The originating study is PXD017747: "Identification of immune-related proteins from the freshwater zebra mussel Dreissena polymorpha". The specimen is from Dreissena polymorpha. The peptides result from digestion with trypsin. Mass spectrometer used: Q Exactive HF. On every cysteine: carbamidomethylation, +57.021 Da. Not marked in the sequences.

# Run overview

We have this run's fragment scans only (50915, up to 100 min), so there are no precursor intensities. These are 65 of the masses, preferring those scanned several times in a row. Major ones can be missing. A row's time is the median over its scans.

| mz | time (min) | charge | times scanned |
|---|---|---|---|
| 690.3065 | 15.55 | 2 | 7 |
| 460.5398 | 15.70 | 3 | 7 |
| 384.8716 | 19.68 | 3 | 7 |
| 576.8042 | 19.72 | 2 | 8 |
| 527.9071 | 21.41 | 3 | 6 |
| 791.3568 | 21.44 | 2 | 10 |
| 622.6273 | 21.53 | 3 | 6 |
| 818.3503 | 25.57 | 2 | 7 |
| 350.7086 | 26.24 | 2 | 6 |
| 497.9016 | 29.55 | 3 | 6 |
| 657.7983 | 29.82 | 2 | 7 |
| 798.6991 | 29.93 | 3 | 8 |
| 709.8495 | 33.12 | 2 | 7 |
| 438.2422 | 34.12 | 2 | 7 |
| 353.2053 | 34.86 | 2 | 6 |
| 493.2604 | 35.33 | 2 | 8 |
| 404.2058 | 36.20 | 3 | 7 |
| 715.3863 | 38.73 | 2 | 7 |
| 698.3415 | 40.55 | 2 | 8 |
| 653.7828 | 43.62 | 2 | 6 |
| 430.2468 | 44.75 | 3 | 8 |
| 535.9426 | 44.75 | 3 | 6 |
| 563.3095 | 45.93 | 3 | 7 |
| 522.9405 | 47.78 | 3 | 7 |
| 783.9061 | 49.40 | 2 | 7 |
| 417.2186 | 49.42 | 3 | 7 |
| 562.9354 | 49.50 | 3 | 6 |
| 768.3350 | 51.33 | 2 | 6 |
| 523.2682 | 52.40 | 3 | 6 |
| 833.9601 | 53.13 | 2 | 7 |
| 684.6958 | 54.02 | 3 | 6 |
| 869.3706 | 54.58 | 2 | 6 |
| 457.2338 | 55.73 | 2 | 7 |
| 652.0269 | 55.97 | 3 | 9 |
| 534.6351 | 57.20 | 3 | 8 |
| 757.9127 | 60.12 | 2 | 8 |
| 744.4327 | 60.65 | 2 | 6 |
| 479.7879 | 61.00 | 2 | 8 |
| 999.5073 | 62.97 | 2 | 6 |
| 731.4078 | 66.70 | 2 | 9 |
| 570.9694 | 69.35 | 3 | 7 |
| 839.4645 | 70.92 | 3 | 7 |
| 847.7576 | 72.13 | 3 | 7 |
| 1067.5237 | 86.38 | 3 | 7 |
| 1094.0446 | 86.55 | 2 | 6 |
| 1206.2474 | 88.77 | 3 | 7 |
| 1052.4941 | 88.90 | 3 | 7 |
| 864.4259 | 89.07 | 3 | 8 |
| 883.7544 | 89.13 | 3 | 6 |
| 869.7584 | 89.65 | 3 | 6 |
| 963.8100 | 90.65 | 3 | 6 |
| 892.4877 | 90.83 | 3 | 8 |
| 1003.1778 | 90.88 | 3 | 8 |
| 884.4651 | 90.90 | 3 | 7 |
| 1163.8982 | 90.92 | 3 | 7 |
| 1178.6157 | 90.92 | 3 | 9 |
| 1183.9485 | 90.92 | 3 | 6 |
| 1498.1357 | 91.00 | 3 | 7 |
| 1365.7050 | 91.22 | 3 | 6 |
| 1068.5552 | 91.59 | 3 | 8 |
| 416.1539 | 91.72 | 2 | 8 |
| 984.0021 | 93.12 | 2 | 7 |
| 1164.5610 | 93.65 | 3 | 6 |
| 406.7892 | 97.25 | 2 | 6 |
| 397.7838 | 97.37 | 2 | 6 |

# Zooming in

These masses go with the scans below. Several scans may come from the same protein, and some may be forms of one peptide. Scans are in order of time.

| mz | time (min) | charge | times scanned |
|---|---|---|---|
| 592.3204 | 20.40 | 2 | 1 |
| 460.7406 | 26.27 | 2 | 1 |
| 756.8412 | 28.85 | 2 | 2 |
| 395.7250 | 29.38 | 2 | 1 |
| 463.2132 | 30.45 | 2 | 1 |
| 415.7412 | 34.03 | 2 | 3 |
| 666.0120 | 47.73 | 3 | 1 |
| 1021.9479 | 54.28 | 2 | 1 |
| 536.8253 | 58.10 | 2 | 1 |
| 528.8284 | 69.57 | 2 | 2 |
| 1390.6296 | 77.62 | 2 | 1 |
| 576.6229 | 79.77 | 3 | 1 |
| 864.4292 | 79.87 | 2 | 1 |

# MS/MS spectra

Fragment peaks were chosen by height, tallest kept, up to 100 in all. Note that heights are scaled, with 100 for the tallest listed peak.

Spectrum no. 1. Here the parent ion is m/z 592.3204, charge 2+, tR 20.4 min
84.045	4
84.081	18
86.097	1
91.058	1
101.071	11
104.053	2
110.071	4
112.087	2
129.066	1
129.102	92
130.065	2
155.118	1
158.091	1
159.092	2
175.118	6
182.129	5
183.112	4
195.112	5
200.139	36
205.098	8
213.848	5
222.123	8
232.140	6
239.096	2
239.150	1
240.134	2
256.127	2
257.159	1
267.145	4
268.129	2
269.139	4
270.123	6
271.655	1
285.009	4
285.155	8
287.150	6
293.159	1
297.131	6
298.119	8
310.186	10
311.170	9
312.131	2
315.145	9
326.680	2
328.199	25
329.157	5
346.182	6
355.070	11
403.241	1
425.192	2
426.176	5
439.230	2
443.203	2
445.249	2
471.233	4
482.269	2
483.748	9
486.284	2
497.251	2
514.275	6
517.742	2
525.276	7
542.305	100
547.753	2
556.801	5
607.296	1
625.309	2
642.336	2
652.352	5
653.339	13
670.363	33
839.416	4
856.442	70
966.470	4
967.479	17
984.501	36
Assignments: [(84.045, "imm Q-17"), (84.081, "imm K-17"), (101.071, "imm Q"), (112.087, "imm R-17"), (158.091, "y1-17"), (159.092, "imm W"), (175.118, "y1"), (182.129, "b2-18"), (183.112, "b2-17"), (200.139, "b2"), (232.140, "y2"), (257.159, "int. KQ"), (271.655, "y5(2+)"), (287.150, "int. QW-28"), (310.186, "b3-18"), (311.170, "b3-17"), (315.145, "int. QW"), (328.199, "b3"), (329.157, "y3-17"), (346.182, "y3"), (439.230, "int. QPVN"), (443.203, "int. QWQ"), (445.249, "y4"), (486.284, "a4"), (497.251, "b4-17"), (514.275, "b4"), (525.276, "y5-17"), (542.305, "y5"), (556.801, "y9(2+)"), (625.309, "b5-17"), (642.336, "b5"), (653.339, "y6-17"), (670.363, "y6"), (839.416, "y7-17"), (856.442, "y7"), (967.479, "y8-17"), (984.501, "y8")]
Matches:
* AKQWQPVNGR - 0.75

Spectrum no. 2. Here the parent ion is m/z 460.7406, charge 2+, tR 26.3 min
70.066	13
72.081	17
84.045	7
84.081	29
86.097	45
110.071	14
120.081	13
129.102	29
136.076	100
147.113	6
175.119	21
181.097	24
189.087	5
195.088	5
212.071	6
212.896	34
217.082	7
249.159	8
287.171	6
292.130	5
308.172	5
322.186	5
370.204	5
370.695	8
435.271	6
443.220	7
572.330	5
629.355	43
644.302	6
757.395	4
Assignments: [(84.045, "imm Q-17"), (86.097, "imm L/I"), (110.071, "imm H"), (120.081, "imm F"), (136.076, "imm Y"), (175.119, "y1"), (195.088, "int. GH"), (292.130, "b2"), (308.172, "int. GHL"), (322.186, "y2"), (370.695, "y6-17(2+)"), (435.271, "y3"), (572.330, "y4"), (629.355, "y5")]
Matches:
* YQGHLFR - 0.99
From: Homogentisate 1,2-dioxygenase (DPMN_052066, A0A9D4CKA8)

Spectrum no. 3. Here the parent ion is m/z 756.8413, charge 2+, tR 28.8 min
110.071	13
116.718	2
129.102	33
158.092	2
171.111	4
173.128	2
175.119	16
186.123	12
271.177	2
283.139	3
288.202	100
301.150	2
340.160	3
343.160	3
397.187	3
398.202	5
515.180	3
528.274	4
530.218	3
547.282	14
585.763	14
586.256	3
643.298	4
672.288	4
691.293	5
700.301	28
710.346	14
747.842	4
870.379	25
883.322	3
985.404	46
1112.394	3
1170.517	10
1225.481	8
Assignments: nothing assigned
Matches: unknown

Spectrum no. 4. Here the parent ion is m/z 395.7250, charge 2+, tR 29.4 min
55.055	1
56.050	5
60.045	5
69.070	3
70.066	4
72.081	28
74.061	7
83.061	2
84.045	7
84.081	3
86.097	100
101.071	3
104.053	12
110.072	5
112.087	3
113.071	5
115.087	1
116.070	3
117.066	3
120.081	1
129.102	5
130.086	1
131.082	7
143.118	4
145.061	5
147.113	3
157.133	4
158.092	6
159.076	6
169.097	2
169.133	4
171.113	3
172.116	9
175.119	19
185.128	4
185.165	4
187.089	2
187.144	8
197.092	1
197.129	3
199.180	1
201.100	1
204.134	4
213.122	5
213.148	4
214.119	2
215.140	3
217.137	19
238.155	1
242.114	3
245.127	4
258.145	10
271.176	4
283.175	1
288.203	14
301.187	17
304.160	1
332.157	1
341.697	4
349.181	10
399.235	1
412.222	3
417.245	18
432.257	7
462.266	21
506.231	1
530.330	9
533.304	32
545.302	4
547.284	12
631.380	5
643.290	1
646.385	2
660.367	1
Assignments: [(60.045, "a1"), (86.097, "imm L/I"), (112.087, "imm R-17"), (117.066, "a2"), (143.118, "int. GL-28"), (145.061, "b2"), (157.133, "int. LA-28"), (158.092, "y1-17"), (171.113, "int. GL"), (175.119, "y1"), (185.128, "int. LA"), (245.127, "y2-17"), (258.145, "b3"), (332.157, "y3-17"), (349.181, "y3"), (462.266, "y4"), (533.304, "y5"), (646.385, "y6")]
Matches:
* SGLALSSR - 0.95
From: a variant or close relative of Uncharacterized protein (DPMN_076850, A0A9D4BMS3)

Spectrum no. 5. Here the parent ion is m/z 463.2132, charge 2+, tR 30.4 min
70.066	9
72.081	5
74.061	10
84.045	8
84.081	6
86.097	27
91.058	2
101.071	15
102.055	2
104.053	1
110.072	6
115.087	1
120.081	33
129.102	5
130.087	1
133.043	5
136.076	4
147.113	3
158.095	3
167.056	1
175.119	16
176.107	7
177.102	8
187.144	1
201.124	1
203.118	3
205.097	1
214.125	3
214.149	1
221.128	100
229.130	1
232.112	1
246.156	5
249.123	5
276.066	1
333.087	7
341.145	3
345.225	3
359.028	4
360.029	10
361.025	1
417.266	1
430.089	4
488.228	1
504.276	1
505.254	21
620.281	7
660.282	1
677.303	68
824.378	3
Assignments: [(72.081, "imm V"), (74.061, "a1"), (120.081, "imm F"), (133.043, "imm C(cam)"), (158.095, "y1-17"), (175.119, "y1"), (177.102, "int. FG-28"), (205.097, "int. FG"), (221.128, "a2"), (229.130, "y2-17"), (246.156, "y2"), (249.123, "b2"), (276.066, "int. DC"), (333.087, "int. GDC"), (345.225, "y3"), (488.228, "y4-17"), (505.254, "y4"), (620.281, "y5"), (660.282, "y6-17"), (677.303, "y6"), (824.378, "y7")]
Matches:
* TFGDCVAR - 0.99
From: serine--tRNA ligase (DPMN_004336, A0A9D4MSH3)

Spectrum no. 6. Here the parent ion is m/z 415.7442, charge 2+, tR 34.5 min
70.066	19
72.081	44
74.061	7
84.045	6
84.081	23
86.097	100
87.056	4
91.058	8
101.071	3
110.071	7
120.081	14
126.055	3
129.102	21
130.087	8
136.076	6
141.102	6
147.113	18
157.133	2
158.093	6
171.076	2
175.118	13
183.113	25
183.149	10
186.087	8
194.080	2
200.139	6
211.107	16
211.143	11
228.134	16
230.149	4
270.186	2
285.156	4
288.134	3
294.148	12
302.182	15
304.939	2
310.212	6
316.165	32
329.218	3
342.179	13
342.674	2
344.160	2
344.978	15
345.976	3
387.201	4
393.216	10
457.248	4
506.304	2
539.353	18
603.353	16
Assignments: [(70.066, "imm P"), (72.081, "imm V"), (84.081, "imm K-17"), (86.097, "imm L/I"), (87.056, "imm N"), (129.102, "y1-18"), (130.087, "y1-17"), (147.113, "y1"), (183.149, "int. PL-28"), (200.139, "a2"), (211.107, "b2-17"), (211.143, "int. PL"), (228.134, "b2"), (230.149, "y2-64"), (294.148, "y2"), (302.182, "y5(2+)"), (310.212, "int. PLV"), (329.218, "y3-64"), (393.216, "y3"), (457.248, "int. PLVM[Oxidation]"), (506.304, "y4"), (539.353, "y5-64"), (603.353, "y5")]
Matches:
* LNPLVM[Oxidation]K - 0.99
From: Uncharacterized protein (DPMN_041665, A0A9D4HWE7)

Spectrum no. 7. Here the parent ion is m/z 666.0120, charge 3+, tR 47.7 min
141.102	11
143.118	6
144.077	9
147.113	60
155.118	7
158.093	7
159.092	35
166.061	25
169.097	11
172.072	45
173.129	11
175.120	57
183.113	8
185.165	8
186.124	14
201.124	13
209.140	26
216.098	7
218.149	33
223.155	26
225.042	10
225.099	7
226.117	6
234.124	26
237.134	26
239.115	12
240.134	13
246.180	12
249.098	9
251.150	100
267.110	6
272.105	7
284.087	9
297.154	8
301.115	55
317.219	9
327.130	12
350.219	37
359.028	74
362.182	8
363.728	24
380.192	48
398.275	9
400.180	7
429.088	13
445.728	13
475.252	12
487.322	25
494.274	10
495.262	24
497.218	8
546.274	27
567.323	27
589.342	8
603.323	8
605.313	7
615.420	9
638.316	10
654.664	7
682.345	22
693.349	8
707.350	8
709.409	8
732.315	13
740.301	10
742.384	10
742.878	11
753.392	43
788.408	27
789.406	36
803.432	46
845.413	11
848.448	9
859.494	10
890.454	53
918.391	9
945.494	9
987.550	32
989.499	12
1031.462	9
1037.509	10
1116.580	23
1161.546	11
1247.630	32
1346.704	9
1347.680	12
Assignments: [(144.077, "a2"), (147.113, "y1"), (172.072, "b2"), (201.124, "y2-17"), (218.149, "y2"), (284.087, "b3-17"), (301.115, "b3"), (317.219, "y3"), (350.219, "int. VLH"), (363.728, "y7-18(2+)"), (398.275, "int. KGLV"), (400.180, "b4"), (487.322, "y5"), (494.274, "y10(2+)"), (495.262, "b5-18"), (497.218, "int. HVME"), (615.420, "y6"), (742.384, "y14(2+)"), (848.448, "y16(2+)"), (859.494, "y8"), (987.550, "y10"), (1116.580, "y11"), (1247.630, "y12"), (1346.704, "y13")]
Matches:
* NGEVLHVMEGADEKGLVAK - 0.99
From: Thioredoxin (DPMN_104964, A0A9D4K210)

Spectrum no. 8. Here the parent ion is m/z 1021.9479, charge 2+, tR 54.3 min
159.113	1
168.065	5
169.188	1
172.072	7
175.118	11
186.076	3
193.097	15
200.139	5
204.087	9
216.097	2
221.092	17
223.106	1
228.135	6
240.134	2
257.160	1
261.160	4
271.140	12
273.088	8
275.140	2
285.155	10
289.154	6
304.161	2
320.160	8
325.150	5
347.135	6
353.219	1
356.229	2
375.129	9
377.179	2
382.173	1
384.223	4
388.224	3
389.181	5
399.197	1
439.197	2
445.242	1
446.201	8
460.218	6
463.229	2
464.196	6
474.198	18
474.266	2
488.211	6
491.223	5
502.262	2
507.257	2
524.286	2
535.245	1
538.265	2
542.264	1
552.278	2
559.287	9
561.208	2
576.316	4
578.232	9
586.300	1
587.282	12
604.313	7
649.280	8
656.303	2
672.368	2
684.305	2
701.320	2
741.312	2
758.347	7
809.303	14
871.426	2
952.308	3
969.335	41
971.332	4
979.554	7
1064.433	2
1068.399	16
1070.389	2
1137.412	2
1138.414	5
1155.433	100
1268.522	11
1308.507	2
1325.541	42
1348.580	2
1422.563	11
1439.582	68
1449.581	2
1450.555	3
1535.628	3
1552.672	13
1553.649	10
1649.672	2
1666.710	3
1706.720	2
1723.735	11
Assignments: [(172.072, "int. GN"), (175.118, "y1"), (193.097, "a2"), (200.139, "int. NI-28"), (221.092, "b2"), (228.135, "int. NI"), (271.140, "int. VGN"), (285.155, "int. GNI"), (304.161, "y2"), (320.160, "b3"), (377.179, "b4"), (384.223, "int. VGNI"), (399.197, "int. GNIN"), (463.229, "a5"), (464.196, "y3"), (474.198, "b5-17"), (491.223, "b5"), (561.208, "y4-17"), (576.316, "a6"), (578.232, "y4"), (586.300, "b6-18"), (587.282, "b6-17"), (604.313, "b6"), (649.280, "y5"), (701.320, "b7-17"), (758.347, "b8-17"), (809.303, "y6"), (871.426, "b9-17"), (952.308, "y7-17"), (969.335, "y7"), (1068.399, "y8"), (1137.412, "y9-18"), (1138.414, "y9-17"), (1155.433, "y9"), (1268.522, "y10"), (1308.507, "y11-17"), (1325.541, "y11"), (1422.563, "y12-17"), (1439.582, "y12"), (1535.628, "y13-17"), (1552.672, "y13"), (1649.672, "y14-17"), (1666.710, "y14"), (1706.720, "y15-17"), (1723.735, "y15")]
Matches:
* GYVGNINGISVCCANCER - 0.99
From: Uncharacterized protein (DPMN_076850, A0A9D4BMS3)

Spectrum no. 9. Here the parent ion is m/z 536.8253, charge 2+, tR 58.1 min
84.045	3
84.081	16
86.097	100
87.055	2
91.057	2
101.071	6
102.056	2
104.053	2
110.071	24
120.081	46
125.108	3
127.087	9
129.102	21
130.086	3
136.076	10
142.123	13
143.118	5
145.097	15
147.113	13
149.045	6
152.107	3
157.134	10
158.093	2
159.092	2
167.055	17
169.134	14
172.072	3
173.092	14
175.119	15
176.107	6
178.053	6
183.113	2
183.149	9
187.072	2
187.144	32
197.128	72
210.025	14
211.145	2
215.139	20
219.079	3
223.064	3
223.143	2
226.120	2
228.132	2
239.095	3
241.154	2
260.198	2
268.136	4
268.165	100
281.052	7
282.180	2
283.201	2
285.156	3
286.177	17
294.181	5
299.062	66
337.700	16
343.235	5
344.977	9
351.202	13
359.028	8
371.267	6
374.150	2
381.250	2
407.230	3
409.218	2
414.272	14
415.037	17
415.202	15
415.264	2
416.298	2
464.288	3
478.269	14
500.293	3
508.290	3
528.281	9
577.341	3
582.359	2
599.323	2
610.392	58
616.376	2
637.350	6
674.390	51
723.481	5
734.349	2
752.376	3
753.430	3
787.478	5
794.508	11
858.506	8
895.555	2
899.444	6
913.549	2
Assignments: [(84.081, "imm K-17"), (86.097, "imm L/I"), (104.053, "imm M"), (129.102, "y1-18"), (130.086, "y1-17"), (145.097, "int. TA-28"), (147.113, "y1"), (173.092, "int. TA"), (183.149, "int. LP-28"), (187.144, "a2"), (197.128, "b2-18"), (211.145, "int. LP"), (215.139, "b2"), (219.079, "int. AM[Oxidation]"), (260.198, "y2"), (268.165, "b3-18"), (282.180, "int. ALP"), (286.177, "b3"), (337.700, "y6(2+)"), (343.235, "y3-64"), (381.250, "b4-18"), (407.230, "y3"), (414.272, "y4-64"), (415.202, "int. PVAM[Oxidation]"), (478.269, "y4"), (577.341, "y5"), (610.392, "y6-64"), (674.390, "y6"), (723.481, "y7-64"), (787.478, "y7"), (858.506, "y8")]
Matches:
* LTALPVAM[Oxidation]LK - 0.99
From: Uncharacterized protein (DPMN_041665, A0A9D4HWE7)

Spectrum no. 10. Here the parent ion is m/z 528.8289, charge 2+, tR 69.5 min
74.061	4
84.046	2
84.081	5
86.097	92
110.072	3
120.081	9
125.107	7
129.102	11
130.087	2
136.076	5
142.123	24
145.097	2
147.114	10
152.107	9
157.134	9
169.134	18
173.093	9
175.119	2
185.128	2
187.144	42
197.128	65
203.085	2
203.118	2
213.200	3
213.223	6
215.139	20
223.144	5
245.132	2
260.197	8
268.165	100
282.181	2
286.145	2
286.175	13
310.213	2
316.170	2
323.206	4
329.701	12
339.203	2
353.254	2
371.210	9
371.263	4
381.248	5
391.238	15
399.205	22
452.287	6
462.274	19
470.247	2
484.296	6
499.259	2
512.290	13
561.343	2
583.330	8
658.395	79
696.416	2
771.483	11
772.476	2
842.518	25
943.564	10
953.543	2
Compared with scan 9, the neutral mass is about 15.99 Da lighter. The peaks in common include scan 9's b2, b3, y1 and y2. Shifted by that mass, divided by the ion's charge: that scan's y3 to 391.238, y4 to 462.274, y5 to 561.343, y6 to 658.395, y6(2+) to 329.701.
Assignments: [(74.061, "imm T"), (84.081, "imm K-17"), (86.097, "imm L/I"), (129.102, "y1-18"), (130.087, "y1-17"), (145.097, "int. TA-28"), (147.114, "y1"), (157.134, "int. AL-28"), (173.093, "int. TA"), (185.128, "int. AL"), (187.144, "a2"), (197.128, "b2-18"), (203.085, "int. AM"), (215.139, "b2"), (245.132, "int. ML"), (260.197, "y2"), (268.165, "b3-18"), (282.181, "int. ALP"), (286.175, "b3"), (310.213, "int. LPV"), (316.170, "int. AML"), (329.701, "y6(2+)"), (381.248, "b4-18"), (391.238, "y3"), (399.205, "int. PVAM"), (462.274, "y4"), (512.290, "int. PVAML"), (561.343, "y5"), (658.395, "y6"), (771.483, "y7"), (842.518, "y8"), (943.564, "y9")]
Matches:
* LTALPVAMLK - 0.99
From: Uncharacterized protein (DPMN_041665, A0A9D4HWE7)

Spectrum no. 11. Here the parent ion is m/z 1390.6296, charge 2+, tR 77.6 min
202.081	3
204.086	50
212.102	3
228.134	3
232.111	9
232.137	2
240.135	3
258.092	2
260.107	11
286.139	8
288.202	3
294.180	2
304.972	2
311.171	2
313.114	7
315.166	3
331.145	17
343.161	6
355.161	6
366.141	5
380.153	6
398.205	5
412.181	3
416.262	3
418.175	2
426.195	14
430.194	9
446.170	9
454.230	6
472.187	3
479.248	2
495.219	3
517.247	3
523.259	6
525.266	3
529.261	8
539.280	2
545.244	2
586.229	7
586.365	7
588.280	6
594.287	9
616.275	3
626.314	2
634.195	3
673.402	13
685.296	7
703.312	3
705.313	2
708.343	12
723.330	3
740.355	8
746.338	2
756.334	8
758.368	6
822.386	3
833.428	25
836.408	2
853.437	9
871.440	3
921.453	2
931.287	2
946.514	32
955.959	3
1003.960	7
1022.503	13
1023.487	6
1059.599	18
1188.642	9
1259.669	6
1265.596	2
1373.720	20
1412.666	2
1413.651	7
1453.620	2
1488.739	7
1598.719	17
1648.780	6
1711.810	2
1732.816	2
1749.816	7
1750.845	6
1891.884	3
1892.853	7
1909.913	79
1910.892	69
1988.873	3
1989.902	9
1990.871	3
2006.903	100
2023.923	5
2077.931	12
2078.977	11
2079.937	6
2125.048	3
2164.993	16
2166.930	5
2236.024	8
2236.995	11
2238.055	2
Assignments: [(286.139, "b3"), (288.202, "y2"), (331.145, "int. GIC"), (416.262, "y3"), (418.175, "a4"), (446.170, "b4"), (517.247, "a5"), (545.244, "b5"), (586.365, "y5"), (588.280, "a6"), (616.275, "b6"), (634.195, "int. PCTCD"), (673.402, "y6"), (685.296, "b7-18"), (703.312, "b7"), (756.334, "b8-18"), (833.428, "y7"), (946.514, "y8"), (1003.960, "y17(2+)"), (1059.599, "y9"), (1188.642, "y10"), (1259.669, "y11"), (1373.720, "y12"), (1488.739, "y13"), (1648.780, "y14"), (1732.816, "y15-17"), (1749.816, "y15"), (1892.853, "y16-17"), (1988.873, "y17-18"), (1989.902, "y17-17"), (2006.903, "y17"), (2077.931, "y18"), (2164.993, "y19"), (2236.024, "y20")]
Matches:
* DGICVASAPCTCDNAEILCSGLQLR - 0.99
From: Uncharacterized protein (DPMN_041665, A0A9D4HWE7)

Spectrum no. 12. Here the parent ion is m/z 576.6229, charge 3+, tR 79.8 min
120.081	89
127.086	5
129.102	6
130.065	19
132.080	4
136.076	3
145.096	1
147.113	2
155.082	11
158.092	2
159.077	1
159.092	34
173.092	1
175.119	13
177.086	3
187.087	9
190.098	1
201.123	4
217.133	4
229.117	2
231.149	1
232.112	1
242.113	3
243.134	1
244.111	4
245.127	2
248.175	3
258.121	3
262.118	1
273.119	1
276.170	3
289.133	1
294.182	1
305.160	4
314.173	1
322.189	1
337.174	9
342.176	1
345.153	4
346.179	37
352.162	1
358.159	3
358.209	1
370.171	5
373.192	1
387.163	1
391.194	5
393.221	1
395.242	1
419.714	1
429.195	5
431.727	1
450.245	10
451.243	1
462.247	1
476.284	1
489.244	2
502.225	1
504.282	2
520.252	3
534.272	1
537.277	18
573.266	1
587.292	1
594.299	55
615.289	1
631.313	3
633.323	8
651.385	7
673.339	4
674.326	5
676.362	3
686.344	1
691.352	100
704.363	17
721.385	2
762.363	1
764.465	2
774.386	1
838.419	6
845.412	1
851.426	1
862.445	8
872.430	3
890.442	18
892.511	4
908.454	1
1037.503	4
Assignments: [(120.081, "imm F"), (127.086, "int. PG-28"), (155.082, "int. PG"), (158.092, "y1-17"), (159.092, "imm W"), (175.119, "y1"), (201.123, "int. DL-28"), (217.133, "int. FP-28"), (229.117, "int. DL"), (242.113, "int. PGS"), (243.134, "int. LE"), (245.127, "int. FP"), (248.175, "a2"), (258.121, "int. AW"), (273.119, "int. GSGA"), (276.170, "b2"), (305.160, "y2-17"), (314.173, "int. LEA"), (322.189, "y2"), (337.174, "y7-18(2+)"), (346.179, "y7(2+)"), (358.159, "int. DLE"), (370.171, "int. PGSGA"), (391.194, "b3"), (393.221, "y3"), (419.714, "y8(2+)"), (429.195, "int. DLEA"), (450.245, "y4"), (476.284, "a4"), (504.282, "b4"), (520.252, "y5-17"), (537.277, "y5"), (587.292, "b10-18(2+)"), (594.299, "y6"), (633.323, "b5"), (673.339, "y7-18"), (674.326, "y7-17"), (676.362, "a6"), (686.344, "b6-18"), (691.352, "y7"), (704.363, "b6"), (838.419, "y8"), (862.445, "a7"), (872.430, "b7-18"), (890.442, "b7"), (1037.503, "b8")]
Matches:
* KFDLEAWFPGSGAFR - 0.99
From: serine--tRNA ligase (DPMN_004336, A0A9D4MSH3)

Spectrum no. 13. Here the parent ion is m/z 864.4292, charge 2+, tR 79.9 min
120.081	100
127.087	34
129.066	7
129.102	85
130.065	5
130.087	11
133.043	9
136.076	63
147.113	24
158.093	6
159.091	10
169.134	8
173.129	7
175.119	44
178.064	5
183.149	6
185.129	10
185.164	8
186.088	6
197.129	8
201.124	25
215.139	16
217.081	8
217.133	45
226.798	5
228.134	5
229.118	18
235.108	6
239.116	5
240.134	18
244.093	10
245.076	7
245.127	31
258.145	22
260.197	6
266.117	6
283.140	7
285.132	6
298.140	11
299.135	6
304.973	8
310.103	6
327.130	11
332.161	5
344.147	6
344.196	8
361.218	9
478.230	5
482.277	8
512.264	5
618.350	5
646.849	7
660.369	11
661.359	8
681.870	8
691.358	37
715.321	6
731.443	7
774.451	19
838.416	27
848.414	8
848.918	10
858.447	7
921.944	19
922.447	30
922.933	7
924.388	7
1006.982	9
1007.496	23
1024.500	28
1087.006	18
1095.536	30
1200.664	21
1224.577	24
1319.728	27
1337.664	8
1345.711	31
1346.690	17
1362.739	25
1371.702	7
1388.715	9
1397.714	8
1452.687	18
The same neutral mass as scan 12, in a different charge state and at about the same time. The peaks in common include scan 12's y1, y7 and y8.
Assignments: [(120.081, "imm F"), (158.093, "y1-17"), (159.091, "imm W"), (175.119, "y1"), (299.135, "int. PGSG"), (691.358, "y7"), (838.416, "y8"), (1024.500, "y9"), (1095.536, "y10"), (1224.577, "y11"), (1337.664, "y12"), (1452.687, "y13")]
Matches:
* KFDLEAWFPGSGAFR - 0.99
From: serine--tRNA ligase (DPMN_004336, A0A9D4MSH3)

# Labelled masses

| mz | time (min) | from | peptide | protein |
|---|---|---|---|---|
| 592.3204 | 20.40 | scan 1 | AKQWQPVNGR (uncertain) | - |
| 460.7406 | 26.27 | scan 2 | YQGHLFR | Homogentisate 1,2-dioxygenase (A0A9D4CKA8) |
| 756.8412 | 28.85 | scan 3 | unknown | - |
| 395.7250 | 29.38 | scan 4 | SGLALSSR | a variant or close relative of Uncharacterized protein (A0A9D4BMS3) |
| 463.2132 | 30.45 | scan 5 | TFGDCVAR | serine--tRNA ligase (A0A9D4MSH3) |
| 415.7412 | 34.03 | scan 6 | LNPLVM[Oxidation]K | Uncharacterized protein (A0A9D4HWE7) |
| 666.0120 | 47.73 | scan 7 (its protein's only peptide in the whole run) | NGEVLHVMEGADEKGLVAK | Thioredoxin (A0A9D4K210) (rests on one peptide) |
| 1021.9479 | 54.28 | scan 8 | GYVGNINGISVCCANCER | Uncharacterized protein (A0A9D4BMS3) |
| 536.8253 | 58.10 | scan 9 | LTALPVAM[Oxidation]LK | Uncharacterized protein (A0A9D4HWE7) |
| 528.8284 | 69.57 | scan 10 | LTALPVAMLK | Uncharacterized protein (A0A9D4HWE7) |
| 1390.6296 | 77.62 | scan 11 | DGICVASAPCTCDNAEILCSGLQLR | Uncharacterized protein (A0A9D4HWE7) |
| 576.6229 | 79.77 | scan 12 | KFDLEAWFPGSGAFR | serine--tRNA ligase (A0A9D4MSH3) |
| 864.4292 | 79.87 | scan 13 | KFDLEAWFPGSGAFR | serine--tRNA ligase (A0A9D4MSH3) |

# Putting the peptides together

- Scans 4 and 8: 2 peptides of Uncharacterized protein (DPMN_076850, A0A9D4BMS3) or of its close relatives.
- Scans 5, 12 and 13: 2 peptides of serine--tRNA ligase (DPMN_004336, A0A9D4MSH3). These scans cover residues 158-165 and 376-390 of its 515 residues.
- Scans 6, 9, 10 and 11: 3 peptides of Uncharacterized protein (DPMN_041665, A0A9D4HWE7). These scans cover residues 27-51, 136-145 and 162-168 of its 222 residues.